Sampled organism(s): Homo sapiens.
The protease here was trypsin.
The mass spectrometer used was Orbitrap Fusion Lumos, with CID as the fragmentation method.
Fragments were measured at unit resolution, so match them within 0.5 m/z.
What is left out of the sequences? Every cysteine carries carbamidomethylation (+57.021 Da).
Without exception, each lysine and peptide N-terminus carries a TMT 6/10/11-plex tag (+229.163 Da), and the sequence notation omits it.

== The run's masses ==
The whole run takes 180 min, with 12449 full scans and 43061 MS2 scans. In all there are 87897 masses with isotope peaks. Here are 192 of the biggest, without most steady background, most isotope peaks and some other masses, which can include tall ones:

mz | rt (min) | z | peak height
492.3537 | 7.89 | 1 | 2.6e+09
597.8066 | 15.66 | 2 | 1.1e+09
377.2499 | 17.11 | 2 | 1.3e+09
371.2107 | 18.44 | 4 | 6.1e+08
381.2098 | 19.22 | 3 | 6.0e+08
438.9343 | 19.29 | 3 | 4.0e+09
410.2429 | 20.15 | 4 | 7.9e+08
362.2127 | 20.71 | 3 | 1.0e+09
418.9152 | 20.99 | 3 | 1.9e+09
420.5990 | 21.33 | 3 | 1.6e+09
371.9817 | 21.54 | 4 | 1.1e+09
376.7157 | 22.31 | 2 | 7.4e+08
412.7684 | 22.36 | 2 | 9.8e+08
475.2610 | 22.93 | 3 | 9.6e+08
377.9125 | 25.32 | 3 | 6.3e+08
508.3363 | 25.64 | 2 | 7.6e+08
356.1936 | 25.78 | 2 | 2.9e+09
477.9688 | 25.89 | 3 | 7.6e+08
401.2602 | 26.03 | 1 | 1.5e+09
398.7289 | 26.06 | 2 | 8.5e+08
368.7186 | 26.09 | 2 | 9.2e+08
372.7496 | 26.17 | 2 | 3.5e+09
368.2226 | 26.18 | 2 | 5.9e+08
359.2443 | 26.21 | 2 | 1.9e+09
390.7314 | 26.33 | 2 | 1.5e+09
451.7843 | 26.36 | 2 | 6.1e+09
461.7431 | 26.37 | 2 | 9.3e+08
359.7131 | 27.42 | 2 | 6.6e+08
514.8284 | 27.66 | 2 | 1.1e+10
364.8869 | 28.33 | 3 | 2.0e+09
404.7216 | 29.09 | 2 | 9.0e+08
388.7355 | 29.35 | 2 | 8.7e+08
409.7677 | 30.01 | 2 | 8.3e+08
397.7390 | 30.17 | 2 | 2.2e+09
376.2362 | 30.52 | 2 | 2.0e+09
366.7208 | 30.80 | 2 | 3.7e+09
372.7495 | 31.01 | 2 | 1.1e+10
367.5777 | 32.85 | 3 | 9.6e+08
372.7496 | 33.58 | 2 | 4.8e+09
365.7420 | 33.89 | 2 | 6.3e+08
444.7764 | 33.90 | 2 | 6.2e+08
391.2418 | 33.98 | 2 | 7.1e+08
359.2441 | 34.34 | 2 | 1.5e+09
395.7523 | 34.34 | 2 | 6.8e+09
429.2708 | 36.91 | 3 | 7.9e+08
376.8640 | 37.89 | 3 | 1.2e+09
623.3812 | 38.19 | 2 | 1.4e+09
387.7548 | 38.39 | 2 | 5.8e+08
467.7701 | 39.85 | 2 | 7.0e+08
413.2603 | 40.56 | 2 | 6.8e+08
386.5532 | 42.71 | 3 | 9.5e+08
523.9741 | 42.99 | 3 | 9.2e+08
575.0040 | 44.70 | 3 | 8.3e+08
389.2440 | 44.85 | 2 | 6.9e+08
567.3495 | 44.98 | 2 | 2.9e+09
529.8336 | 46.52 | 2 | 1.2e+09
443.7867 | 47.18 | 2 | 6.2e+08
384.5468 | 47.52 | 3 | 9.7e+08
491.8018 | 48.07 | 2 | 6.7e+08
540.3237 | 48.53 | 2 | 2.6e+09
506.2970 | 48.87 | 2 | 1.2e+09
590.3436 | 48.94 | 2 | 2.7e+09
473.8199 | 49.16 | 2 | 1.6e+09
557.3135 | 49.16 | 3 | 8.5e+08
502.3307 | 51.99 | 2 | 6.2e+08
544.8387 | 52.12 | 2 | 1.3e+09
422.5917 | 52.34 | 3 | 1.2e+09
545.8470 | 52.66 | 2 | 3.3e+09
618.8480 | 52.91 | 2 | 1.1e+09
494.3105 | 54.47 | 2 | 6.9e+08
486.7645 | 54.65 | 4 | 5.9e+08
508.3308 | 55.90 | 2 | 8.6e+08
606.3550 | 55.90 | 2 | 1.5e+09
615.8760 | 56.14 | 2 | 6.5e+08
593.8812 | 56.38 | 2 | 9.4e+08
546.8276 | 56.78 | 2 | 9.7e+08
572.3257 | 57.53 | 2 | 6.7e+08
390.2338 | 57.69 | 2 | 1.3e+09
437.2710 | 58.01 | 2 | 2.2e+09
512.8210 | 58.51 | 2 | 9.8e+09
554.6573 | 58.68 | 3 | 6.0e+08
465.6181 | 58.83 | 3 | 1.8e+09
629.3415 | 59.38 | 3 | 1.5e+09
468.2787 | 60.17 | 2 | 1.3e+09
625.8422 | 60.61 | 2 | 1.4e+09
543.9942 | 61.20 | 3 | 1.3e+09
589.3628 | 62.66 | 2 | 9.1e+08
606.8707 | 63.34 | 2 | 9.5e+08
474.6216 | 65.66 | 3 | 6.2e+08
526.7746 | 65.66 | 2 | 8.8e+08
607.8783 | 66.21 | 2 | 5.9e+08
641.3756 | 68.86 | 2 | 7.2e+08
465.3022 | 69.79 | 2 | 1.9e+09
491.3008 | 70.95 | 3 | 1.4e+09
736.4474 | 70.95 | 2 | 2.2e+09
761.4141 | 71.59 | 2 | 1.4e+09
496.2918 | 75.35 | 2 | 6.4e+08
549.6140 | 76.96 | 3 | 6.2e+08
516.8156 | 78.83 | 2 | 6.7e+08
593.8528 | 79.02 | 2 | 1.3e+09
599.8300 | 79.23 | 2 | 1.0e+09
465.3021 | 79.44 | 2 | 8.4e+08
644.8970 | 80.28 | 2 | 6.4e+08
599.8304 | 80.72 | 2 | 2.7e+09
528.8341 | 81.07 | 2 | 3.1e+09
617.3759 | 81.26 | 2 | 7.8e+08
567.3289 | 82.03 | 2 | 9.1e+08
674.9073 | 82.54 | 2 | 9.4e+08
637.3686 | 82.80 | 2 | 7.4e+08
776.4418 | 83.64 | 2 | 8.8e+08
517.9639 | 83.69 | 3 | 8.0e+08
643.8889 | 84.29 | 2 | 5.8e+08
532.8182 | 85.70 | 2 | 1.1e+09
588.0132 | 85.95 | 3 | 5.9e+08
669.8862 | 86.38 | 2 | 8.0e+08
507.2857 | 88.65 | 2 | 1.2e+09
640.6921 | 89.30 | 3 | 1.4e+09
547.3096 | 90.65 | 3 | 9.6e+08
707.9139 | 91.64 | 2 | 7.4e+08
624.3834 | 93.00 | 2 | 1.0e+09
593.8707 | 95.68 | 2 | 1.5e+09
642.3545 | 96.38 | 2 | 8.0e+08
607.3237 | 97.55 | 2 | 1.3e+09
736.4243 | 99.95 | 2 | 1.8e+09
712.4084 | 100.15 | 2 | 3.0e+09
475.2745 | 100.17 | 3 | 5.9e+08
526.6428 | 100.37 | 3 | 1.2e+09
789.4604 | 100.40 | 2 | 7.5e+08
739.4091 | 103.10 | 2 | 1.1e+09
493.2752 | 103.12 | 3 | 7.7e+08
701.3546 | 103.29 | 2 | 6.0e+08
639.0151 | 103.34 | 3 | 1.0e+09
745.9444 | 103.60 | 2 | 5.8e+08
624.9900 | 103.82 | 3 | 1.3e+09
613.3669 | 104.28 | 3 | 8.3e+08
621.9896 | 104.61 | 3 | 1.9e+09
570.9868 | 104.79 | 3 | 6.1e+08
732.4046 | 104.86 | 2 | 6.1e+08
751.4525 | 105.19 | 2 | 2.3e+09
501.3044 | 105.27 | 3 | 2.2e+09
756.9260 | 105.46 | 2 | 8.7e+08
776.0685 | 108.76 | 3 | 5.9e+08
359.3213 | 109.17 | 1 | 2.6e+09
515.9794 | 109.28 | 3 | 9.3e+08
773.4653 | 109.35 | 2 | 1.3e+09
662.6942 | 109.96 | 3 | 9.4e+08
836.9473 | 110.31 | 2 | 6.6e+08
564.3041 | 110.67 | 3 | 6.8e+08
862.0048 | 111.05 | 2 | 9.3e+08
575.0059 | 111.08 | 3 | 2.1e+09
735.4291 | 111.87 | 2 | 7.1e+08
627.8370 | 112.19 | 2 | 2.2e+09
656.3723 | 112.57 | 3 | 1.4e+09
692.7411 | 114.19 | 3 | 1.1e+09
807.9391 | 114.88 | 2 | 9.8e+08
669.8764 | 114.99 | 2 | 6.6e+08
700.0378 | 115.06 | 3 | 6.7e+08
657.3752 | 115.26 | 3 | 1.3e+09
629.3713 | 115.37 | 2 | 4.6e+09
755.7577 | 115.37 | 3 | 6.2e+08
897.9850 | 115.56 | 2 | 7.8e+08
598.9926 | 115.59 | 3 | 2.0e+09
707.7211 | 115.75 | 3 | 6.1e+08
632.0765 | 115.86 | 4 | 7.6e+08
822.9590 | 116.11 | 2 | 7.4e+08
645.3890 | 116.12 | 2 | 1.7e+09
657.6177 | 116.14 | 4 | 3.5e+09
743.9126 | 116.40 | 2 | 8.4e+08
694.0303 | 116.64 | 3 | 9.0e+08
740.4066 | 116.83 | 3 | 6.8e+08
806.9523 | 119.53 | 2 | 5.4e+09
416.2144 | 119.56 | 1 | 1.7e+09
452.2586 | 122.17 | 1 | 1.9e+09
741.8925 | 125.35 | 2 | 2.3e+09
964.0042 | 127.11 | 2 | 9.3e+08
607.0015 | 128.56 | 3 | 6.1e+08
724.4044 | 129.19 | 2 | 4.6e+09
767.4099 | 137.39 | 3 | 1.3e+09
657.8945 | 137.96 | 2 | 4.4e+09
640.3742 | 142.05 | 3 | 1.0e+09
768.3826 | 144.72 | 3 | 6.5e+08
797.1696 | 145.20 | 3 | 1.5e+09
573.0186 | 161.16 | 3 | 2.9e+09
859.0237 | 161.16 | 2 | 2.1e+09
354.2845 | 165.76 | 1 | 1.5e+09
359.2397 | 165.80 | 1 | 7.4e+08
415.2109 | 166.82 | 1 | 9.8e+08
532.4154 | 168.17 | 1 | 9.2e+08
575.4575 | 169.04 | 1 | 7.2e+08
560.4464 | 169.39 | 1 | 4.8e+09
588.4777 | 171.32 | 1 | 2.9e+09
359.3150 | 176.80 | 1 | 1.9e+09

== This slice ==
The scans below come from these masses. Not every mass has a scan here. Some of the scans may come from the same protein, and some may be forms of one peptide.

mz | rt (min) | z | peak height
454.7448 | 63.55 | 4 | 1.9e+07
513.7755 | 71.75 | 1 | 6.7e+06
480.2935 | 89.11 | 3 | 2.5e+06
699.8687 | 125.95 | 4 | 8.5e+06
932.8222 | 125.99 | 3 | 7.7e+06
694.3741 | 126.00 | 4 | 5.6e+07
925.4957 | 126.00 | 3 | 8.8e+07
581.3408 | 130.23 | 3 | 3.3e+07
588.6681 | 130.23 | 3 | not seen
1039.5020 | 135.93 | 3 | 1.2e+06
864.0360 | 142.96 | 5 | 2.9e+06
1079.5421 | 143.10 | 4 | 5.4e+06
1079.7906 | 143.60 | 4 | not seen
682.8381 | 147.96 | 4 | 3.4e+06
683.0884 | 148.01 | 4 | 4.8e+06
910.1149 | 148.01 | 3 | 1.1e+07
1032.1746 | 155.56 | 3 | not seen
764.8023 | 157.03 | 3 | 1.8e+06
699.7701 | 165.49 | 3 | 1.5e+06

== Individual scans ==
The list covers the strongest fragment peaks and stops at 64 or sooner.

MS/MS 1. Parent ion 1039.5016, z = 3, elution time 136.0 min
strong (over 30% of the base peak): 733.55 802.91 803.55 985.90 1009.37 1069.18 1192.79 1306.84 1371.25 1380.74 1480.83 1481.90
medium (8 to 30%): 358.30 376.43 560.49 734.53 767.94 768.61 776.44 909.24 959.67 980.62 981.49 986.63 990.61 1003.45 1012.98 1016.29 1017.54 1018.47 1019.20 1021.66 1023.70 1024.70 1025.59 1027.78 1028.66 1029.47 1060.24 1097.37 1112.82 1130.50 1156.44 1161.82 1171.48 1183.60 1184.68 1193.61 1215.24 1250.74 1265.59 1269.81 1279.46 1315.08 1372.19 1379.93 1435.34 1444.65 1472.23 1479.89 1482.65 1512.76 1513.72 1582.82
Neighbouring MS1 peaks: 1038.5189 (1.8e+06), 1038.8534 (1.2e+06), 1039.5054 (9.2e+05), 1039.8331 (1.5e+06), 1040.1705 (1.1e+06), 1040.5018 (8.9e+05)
Fragment ions:
b1: 358.30
y1: 376.43
y3: 560.49
b4: 733.55
b4+i: 734.53
y5: 776.44
y12^2: 802.91
y7 or b6: 980.62
b16-H2O^2 or y17-H2O^2: 1060.24
y17^2 or b16^2: 1069.18
y18^2: 1112.82
b18^2: 1171.48
y19^2: 1192.79
b20^2: 1279.46
y21^2: 1306.84
b22^2: 1371.25
b11: 1512.76
b11+i: 1513.72
Rank 1: QFLDCSTTQSDLSLCEGFSEALK, carrying a sodium ion in place of a proton (+21.982 Da) at an undetermined site, 40%; else none of these, 60%
From: Coiled-coil-helix-coiled-coil-helix domain-containing protein 10, mitochondrial (CHCHD10, Q8WYQ3), if the peptide is right

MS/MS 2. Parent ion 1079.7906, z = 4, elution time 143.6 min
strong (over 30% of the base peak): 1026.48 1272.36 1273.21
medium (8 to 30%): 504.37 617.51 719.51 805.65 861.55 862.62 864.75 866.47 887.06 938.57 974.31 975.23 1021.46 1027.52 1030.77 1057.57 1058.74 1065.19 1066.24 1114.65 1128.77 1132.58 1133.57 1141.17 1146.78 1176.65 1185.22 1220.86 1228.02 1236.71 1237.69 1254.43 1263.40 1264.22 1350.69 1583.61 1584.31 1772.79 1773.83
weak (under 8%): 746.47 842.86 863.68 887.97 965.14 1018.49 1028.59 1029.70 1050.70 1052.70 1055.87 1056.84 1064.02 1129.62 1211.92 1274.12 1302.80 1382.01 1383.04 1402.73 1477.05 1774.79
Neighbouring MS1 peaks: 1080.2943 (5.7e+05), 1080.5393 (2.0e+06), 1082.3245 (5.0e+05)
Fragment ions:
y2: 504.37
y3: 617.51
b10^2: 719.51
y4: 746.47
y5: 861.55
y5+i: 862.62
b5: 866.47
b13^2: 887.06
y15^2: 938.57
y16^2: 974.31
b6: 1026.48
b6+i: 1027.52
y17^2: 1030.77
y18^2: 1066.24
y8-H2O: 1114.65
b18^2: 1128.77
y8: 1132.58
y8+i: 1133.57
b19^2: 1185.22
b20^2: 1220.86
b8: 1236.71
b8+i: 1237.69
y22-H2O^2: 1263.40
y22^2: 1272.36
b9: 1350.69
b13: 1772.79
b13+i: 1773.83
Rank 1: EVNYMCPLNSDGYPDSLALANNSTLTIGTIDEIQK isolated at M+1, 75%; else none of these, 25%
From: DNA damage-binding protein 1 (DDB1, Q16531), if the peptide is right

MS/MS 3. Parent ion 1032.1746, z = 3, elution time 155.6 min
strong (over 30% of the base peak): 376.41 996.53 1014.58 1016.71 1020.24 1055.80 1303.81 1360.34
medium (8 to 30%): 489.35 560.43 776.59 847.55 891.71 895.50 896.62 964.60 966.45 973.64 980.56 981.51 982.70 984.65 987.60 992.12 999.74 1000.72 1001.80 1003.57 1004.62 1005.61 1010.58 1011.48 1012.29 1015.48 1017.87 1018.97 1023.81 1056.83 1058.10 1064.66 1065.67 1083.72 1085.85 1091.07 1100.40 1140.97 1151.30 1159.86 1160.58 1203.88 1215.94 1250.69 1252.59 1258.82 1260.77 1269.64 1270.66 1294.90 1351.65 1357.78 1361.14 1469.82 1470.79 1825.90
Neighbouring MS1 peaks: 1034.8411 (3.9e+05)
Fragment ions:
y1: 376.41
y2: 489.35
y3: 560.43
y5: 776.59
b6 or y7: 980.56
b15-H2O^2: 984.65
y17^2 or b16^2: 1058.10
b7-NH3: 1064.66
b18-H2O^2: 1151.30
b19^2: 1203.88
y9: 1269.64
y9+i: 1270.66
b21^2: 1303.81
b22^2: 1360.34
y11: 1469.82
y11+i: 1470.79
b14: 1825.90
Rank 1: QFLDCSTTQSDLSLCEGFSEALK, 90%
From: Coiled-coil-helix-coiled-coil-helix domain-containing protein 10, mitochondrial (CHCHD10, Q8WYQ3)

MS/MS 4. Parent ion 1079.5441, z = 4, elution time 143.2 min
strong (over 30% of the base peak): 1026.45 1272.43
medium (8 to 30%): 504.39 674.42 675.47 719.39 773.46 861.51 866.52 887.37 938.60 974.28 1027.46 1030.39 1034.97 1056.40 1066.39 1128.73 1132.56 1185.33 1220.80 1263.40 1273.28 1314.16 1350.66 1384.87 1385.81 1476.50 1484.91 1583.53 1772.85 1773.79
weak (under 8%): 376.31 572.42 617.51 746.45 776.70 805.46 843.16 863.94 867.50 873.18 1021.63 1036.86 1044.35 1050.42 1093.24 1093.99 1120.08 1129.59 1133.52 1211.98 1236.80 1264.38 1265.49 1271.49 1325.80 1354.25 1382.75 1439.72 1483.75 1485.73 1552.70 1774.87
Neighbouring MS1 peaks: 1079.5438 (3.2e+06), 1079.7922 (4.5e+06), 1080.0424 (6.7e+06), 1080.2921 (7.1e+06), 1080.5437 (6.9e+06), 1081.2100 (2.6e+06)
Fragment ions:
y1: 376.31
y2: 504.39
b3: 572.42
y3: 617.51
b10^2: 719.39
y4: 746.45
y5: 861.51
b5: 866.52
b5+i: 867.50
y15^2: 938.60
y16^2: 974.28
y17-H2O^2: 1021.63
b6: 1026.45
b6+i: 1027.46
y17^2: 1030.39
y18^2: 1066.39
b17^2: 1093.24
b18^2: 1128.73
y8: 1132.56
y8+i: 1133.52
b19^2: 1185.33
b20^2: 1220.80
b8: 1236.80
y22-H2O^2: 1263.40
y22^2: 1272.43
b22-H2O^2: 1325.80
b9: 1350.66
y25^2: 1439.72
b25-H2O^2: 1476.50
y26^2: 1483.75
b11: 1552.70
b27-H2O^2: 1583.53
b13: 1772.85
b13+i: 1773.79
Rank 1: EVNYMCPLNSDGYPDSLALANNSTLTIGTIDEIQK, 99%
From: DNA damage-binding protein 1 (DDB1, Q16531)

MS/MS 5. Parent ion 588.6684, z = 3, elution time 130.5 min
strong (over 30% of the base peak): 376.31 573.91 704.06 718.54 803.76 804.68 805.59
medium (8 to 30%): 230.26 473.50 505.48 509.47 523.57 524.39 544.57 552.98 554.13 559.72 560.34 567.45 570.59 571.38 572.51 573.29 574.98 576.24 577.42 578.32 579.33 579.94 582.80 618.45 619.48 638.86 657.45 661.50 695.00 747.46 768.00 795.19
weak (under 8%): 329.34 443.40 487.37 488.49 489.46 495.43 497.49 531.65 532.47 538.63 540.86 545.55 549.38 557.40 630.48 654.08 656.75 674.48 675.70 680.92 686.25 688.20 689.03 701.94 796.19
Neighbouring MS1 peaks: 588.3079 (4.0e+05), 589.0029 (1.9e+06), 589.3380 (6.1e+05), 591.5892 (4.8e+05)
Fragment ions: no ion series assigned
Rank 1: no confident match

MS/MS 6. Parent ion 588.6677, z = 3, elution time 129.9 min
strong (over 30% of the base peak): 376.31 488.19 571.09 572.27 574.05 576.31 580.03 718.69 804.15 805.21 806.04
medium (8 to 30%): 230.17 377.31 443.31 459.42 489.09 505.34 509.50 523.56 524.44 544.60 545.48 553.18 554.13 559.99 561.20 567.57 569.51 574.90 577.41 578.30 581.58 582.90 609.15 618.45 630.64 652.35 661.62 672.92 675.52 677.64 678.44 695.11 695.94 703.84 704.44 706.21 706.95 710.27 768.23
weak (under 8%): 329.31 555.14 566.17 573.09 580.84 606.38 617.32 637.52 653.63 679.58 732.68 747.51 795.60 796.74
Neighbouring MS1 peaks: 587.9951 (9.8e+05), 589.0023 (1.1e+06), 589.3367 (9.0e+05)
Fragment ions: no ion series assigned
Rank 1: not identified

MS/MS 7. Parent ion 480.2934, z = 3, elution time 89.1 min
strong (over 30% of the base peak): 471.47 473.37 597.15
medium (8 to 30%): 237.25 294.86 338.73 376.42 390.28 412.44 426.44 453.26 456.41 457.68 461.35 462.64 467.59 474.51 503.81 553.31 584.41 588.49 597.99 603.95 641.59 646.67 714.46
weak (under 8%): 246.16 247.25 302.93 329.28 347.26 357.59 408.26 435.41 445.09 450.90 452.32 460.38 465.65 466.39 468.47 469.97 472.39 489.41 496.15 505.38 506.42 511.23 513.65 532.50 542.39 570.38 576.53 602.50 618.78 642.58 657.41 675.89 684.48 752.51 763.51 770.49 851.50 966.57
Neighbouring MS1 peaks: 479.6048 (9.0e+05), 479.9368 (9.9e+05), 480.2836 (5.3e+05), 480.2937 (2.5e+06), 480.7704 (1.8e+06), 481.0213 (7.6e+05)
Fragment ions:
y2^2: 237.25
b4^2: 294.86
y1: 376.42
y6^2 or b7-H2O^2: 426.44
b7^2: 435.41
y2-NH3: 456.41
y7^2: 469.97
y2: 473.37
b9^2: 532.50
b4: 588.49
y4: 657.41
b8: 966.57
Rank 1: ASLSPPSPPK, 99%
From: Isoform 7 of Septin-4 (SEPTIN4, O43236-7) (or a close relative)

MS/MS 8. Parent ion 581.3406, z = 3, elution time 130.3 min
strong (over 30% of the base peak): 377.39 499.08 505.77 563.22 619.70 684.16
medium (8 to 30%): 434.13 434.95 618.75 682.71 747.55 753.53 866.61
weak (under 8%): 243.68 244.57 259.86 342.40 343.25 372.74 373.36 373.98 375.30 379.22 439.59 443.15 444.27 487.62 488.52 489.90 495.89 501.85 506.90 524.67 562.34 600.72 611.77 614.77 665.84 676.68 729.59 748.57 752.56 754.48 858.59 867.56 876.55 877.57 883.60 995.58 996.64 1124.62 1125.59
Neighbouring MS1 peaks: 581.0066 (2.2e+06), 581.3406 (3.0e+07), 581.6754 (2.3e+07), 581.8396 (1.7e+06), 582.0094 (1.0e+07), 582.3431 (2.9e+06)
Fragment ions:
b6^2: 377.39
b7^2: 434.13
b9^2: 563.22
b10^2: 619.70
b5: 682.71
b11^2: 684.16
y4-H2O: 729.59
y4: 747.55
y4+i: 748.57
b6: 753.53
b6+i: 754.48
y5-H2O: 858.59
b7: 866.61
b7+i: 867.56
y5: 876.55
y5+i: 877.57
b8: 995.58
b8+i: 996.64
b9: 1124.62
b9+i: 1125.59
Rank 1: VNPAAALEELEK, 99%
From: U3 small nucleolar RNA-associated protein 14 homolog A (UTP14A, Q9BVJ6)

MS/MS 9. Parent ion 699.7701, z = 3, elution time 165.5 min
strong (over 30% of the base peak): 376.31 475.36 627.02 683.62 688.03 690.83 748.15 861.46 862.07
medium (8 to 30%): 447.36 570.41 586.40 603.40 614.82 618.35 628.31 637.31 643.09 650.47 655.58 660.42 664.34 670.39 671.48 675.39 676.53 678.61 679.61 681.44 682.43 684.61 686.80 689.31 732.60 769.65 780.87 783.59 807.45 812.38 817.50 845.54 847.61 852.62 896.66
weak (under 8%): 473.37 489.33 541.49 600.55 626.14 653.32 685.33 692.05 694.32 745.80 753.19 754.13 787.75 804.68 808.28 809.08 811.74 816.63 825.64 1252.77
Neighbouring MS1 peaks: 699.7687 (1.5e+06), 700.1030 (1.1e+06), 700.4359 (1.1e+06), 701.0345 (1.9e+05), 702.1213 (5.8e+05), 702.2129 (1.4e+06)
Fragment ions:
y1: 376.31
y2: 475.36
b8^2: 570.41
y3-NH3: 586.40
y3: 603.40
b9^2: 627.02
b4: 670.39
b10^2: 683.62
y4: 732.60
b11^2: 748.15
b5: 783.59
y5: 845.54
b13-H2O^2: 852.62
b13^2: 861.46
b6: 896.66
b9: 1252.77
Rank 1: DLLVLLNEILEQVK, 99%
From: Condensin complex subunit 3 (NCAPG, Q9BPX3)

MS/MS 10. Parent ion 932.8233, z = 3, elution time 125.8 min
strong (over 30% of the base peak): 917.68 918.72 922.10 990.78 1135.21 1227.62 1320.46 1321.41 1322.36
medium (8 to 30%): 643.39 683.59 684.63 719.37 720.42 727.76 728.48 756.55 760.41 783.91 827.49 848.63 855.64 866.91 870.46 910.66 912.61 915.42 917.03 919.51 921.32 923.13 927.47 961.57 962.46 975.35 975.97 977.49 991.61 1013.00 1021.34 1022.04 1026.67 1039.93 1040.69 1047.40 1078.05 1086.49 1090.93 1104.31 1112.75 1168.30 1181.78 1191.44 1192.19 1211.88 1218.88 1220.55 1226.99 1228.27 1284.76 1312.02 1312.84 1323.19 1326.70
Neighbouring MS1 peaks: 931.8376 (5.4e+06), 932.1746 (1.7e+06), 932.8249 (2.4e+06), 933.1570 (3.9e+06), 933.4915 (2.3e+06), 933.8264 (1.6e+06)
Fragment ions:
b4: 643.39
b10^2: 683.59
y4: 719.37
y4+i: 720.42
b5: 756.55
b6: 827.49
y5: 848.63
y6: 961.57
b15^2: 975.35
y15^2: 1021.34
b8: 1086.49
y18^2: 1191.44
Rank 1: DALNLAQMQEQTLQLEQQSK plus a sodium ion in place of a proton (+21.982 Da), site not determined, 90%
From: ATPase family AAA domain-containing protein 3A (ATAD3A, Q9NVI7) (or a close relative)

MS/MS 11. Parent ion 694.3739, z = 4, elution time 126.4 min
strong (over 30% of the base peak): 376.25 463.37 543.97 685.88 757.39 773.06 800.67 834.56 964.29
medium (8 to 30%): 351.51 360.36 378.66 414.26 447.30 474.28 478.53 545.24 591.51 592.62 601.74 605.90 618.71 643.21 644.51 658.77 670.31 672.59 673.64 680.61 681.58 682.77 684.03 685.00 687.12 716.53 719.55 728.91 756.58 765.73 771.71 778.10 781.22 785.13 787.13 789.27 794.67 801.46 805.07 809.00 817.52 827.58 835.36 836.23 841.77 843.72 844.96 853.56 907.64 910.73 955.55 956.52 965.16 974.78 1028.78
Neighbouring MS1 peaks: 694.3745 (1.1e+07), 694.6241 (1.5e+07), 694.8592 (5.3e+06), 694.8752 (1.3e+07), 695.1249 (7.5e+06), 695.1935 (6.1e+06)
Relative to scan 10, the neutral mass is about 21.98 Da lighter. The peaks in common include that scan's b5, b6 and y4. Moved by the same mass, divided by the ion's charge: that scan's b10^2 to 672.59, b15^2 to 964.29.
Fragment ions:
y1: 376.25
y2: 463.37
b8^2: 543.97
y3: 591.51
b10^2: 672.59
y10^2: 716.53
y4: 719.55
b5: 756.58
y11^2: 781.22
b12^2: 787.13
b6: 827.58
b13-H2O^2: 834.56
b13^2: 843.72
y12^2: 844.96
b14^2: 907.64
y13^2: 910.73
b7: 955.55
b7+i: 956.52
b15^2: 964.29
y14^2: 974.78
b16^2: 1028.78
Rank 1: DALNLAQMQEQTLQLEQQSK, 99%
From: ATPase family AAA domain-containing protein 3A (ATAD3A, Q9NVI7) (or a close relative)

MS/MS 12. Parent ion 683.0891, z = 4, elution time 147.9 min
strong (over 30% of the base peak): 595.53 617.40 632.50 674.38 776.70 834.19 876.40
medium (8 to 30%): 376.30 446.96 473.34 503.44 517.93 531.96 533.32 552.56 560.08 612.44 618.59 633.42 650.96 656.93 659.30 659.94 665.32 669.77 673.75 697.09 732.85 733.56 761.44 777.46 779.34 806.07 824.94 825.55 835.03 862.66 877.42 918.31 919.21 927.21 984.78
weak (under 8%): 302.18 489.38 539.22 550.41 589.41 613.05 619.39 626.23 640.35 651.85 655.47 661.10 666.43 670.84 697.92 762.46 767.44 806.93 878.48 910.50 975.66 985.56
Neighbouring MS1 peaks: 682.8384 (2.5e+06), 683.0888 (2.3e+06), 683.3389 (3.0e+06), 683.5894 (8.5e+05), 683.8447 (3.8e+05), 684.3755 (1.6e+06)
Fragment ions:
y1: 376.30
y5^2: 446.96
y6^2: 503.44
b3: 533.32
y2: 539.22
y7^2: 560.08
y8^2: 595.53
b4: 632.50
b4+i: 633.42
y3: 640.35
y14^3: 656.93
y9^2: 659.30
y10^2 or y16^3: 732.85
b5: 761.44
b5+i: 762.46
y11^2 or y17^3: 776.70
b12^2: 806.07
y12^2: 834.19
b13^2: 862.66
b6: 876.40
b6+i: 877.42
b14^2: 919.21
y13^2: 927.21
y14-H2O^2: 975.66
y14^2: 984.78
Rank 1: N[+0.9840]GMVEDWDSFQAILDHTYK isolated at M+1, 90%
From: Actin-like protein 6A (ACTL6A, O96019)

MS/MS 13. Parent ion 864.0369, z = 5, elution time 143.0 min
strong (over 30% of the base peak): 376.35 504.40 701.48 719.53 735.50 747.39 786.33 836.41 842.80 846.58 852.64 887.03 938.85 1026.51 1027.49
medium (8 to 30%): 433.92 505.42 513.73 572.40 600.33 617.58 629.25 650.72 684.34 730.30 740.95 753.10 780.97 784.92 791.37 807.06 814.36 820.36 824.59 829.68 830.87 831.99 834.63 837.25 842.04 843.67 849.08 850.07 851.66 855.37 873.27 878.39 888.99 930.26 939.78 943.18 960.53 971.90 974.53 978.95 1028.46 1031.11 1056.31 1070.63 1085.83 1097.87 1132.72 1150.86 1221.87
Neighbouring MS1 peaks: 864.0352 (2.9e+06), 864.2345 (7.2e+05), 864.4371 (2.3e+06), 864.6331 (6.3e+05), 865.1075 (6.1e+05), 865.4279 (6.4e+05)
Fragment ions:
y1: 376.35
y2: 504.40
y2+i: 505.42
b3: 572.40
y3: 617.58
b10^2: 719.53
b4: 735.50
y12^2: 780.97
y13^2: 824.59
y15^2: 938.85
b6: 1026.51
b6+i: 1027.49
y8: 1132.72
Rank 1: EVNYMCPLNSDGYPDSLALANNSTLTIGTIDEIQK isolated at M+1, 85%; else none of these, 15%
From: DNA damage-binding protein 1 (DDB1, Q16531)

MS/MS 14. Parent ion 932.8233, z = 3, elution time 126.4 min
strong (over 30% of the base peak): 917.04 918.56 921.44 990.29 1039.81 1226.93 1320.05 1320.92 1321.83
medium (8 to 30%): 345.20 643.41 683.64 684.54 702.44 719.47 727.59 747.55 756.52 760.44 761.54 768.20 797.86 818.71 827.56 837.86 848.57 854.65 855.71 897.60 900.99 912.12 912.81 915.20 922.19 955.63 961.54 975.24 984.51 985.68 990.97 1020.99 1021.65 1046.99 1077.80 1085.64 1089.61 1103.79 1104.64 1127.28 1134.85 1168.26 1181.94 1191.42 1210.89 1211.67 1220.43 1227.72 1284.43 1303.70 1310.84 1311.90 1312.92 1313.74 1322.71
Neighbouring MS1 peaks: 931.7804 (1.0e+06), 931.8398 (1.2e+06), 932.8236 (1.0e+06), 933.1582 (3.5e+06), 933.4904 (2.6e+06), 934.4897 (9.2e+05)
The same precursor as scan 10. The peaks in common include that scan's b6, b10^2, b15^2, y4, y5, y6, y15^2 and y18^2.
Fragment ions:
b1: 345.20
b4: 643.41
b10^2: 683.64
y4-NH3: 702.44
y4: 719.47
b11^2: 747.55
b5: 756.52
b12^2: 797.86
b6: 827.56
y5: 848.57
b13^2: 854.65
b14^2: 918.56
y13^2: 921.44
b7: 955.63
y6: 961.54
b15^2: 975.24
y14^2: 985.68
y15^2: 1020.99
b16^2: 1039.81
y16^2: 1077.80
y7: 1089.61
b17^2: 1103.79
y17^2: 1134.85
y18^2: 1191.42
y19^2: 1226.93
y9: 1303.70
Rank 1: DALNLAQMQEQTLQLEQQSK with a sodium ion in place of a proton (+21.982 Da); the site is not settled, 90%
From: ATPase family AAA domain-containing protein 3A (ATAD3A, Q9NVI7) (or a close relative)

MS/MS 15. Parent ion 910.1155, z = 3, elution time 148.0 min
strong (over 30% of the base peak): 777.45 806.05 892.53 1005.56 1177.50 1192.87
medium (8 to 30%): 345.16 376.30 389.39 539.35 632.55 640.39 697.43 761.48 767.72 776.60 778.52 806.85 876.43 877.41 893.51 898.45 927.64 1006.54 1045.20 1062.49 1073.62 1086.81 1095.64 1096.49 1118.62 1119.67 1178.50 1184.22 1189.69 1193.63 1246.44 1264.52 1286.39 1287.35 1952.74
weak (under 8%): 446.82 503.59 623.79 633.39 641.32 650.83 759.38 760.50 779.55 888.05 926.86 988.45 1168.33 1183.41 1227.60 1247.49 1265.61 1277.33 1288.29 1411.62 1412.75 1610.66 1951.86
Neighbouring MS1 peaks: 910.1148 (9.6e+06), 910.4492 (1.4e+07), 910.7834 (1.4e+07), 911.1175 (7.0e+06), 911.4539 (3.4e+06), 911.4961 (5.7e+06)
Fragment ions:
b1: 345.16
y1: 376.30
y4^2: 389.39
y5^2: 446.82
y6^2: 503.59
y2: 539.35
b9-H2O^2: 623.79
y3: 640.39
y3+i: 641.32
b10-H2O^2: 697.43
y4-H2O: 759.38
b11-H2O^2 or b5: 761.48
y11^2: 776.60
y4: 777.45
y4+i: 778.52
b12^2: 806.05
b6: 876.43
b6+i: 877.41
y5: 892.53
y5+i: 893.51
y13^2: 926.86
y6-NH3: 988.45
y6: 1005.56
y6+i: 1006.54
b16^2: 1045.20
b7: 1062.49
b17^2: 1095.64
y7: 1118.62
y7+i: 1119.67
b8: 1177.50
b8+i: 1178.50
y8: 1189.69
y18^2: 1192.87
b9-H2O: 1246.44
b9: 1264.52
b9+i: 1265.61
b10: 1411.62
b10+i: 1412.75
b12: 1610.66
b15: 1951.86
b15+i: 1952.74
Rank 1: N[+0.9840]GMVEDWDSFQAILDHTYK, 95%
From: Actin-like protein 6A (ACTL6A, O96019)

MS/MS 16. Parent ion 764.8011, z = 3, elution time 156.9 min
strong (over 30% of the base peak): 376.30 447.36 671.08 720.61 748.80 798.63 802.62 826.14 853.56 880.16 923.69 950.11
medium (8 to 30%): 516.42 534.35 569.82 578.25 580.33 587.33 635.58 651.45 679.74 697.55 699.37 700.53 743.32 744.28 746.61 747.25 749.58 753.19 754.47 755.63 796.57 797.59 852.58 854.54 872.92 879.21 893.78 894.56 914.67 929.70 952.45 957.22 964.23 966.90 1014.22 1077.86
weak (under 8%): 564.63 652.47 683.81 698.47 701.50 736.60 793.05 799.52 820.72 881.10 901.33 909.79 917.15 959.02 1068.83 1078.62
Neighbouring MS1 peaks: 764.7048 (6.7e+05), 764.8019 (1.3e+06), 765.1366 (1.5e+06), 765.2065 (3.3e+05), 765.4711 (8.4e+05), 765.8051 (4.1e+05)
Fragment ions:
y1: 376.30
y2: 447.36
y3-H2O: 516.42
y3: 534.35
b11^2: 635.58
b12^2: 671.08
y4: 697.55
y4+i: 698.47
b5: 701.50
b13^2: 720.61
b14^2: 748.80
b6-H2O: 754.47
y5 or y14^2: 796.57
b15^2: 798.63
y6: 853.56
y6+i: 854.54
b16^2: 880.16
a8 or b17-H2O^2: 914.67
b17^2: 923.69
b18-H2O^2: 950.11
b18^2: 959.02
Rank 1: VTATVAGLTLLAVGVYSAK, 90%
From: ATPase family AAA domain-containing protein 3A (ATAD3A, Q9NVI7) (or a close relative)

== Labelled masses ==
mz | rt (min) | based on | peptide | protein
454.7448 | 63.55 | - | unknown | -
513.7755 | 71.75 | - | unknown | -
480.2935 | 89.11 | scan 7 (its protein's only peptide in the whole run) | ASLSPPSPPK | SEPTIN4 (or a close relative) (rests on one peptide)
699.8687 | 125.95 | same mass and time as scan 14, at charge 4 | DALNLAQMQEQTLQLEQQSK with a sodium ion in place of a proton (+21.982 Da) (unlocalised) | ATAD3A (or a close relative)
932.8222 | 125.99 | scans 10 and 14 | DALNLAQMQEQTLQLEQQSK, carrying a sodium ion in place of a proton (+21.982 Da) at an undetermined site | ATAD3A (or a close relative)
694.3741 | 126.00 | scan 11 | DALNLAQMQEQTLQLEQQSK | ATAD3A (or a close relative)
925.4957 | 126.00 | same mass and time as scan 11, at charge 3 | DALNLAQMQEQTLQLEQQSK | ATAD3A (or a close relative)
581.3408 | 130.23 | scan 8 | VNPAAALEELEK | UTP14A
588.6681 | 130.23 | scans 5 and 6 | unknown | -
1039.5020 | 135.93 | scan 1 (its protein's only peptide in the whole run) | QFLDCSTTQSDLSLCEGFSEALK with a sodium ion in place of a proton (+21.982 Da); the site is not settled (only a guess) | CHCHD10, if the peptide is right (rests on one peptide)
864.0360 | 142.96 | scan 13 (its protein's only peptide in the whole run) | EVNYMCPLNSDGYPDSLALANNSTLTIGTIDEIQK isolated at M+1 | DDB1 (rests on one peptide)
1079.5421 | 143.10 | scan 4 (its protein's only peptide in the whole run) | EVNYMCPLNSDGYPDSLALANNSTLTIGTIDEIQK | DDB1 (rests on one peptide)
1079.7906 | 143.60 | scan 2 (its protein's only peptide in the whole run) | EVNYMCPLNSDGYPDSLALANNSTLTIGTIDEIQK isolated at M+1 (uncertain) | DDB1, if the peptide is right (rests on one peptide)
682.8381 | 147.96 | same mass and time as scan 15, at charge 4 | N[+0.9840]GMVEDWDSFQAILDHTYK | ACTL6A
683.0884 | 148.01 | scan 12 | N[+0.9840]GMVEDWDSFQAILDHTYK isolated at M+1 | ACTL6A
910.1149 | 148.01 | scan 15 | N[+0.9840]GMVEDWDSFQAILDHTYK | ACTL6A
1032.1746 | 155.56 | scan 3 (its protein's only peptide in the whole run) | QFLDCSTTQSDLSLCEGFSEALK | CHCHD10 (rests on one peptide)
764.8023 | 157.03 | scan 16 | VTATVAGLTLLAVGVYSAK | ATAD3A (or a close relative)
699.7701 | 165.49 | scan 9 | DLLVLLNEILEQVK | NCAPG

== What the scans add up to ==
- Scans 10, 11, 14 and 16: 2 peptides of ATPase family AAA domain-containing protein 3A (ATAD3A, Q9NVI7). These scans cover residues 73-92 and 247-265 of its 586 residues. Each could also come from a close relative.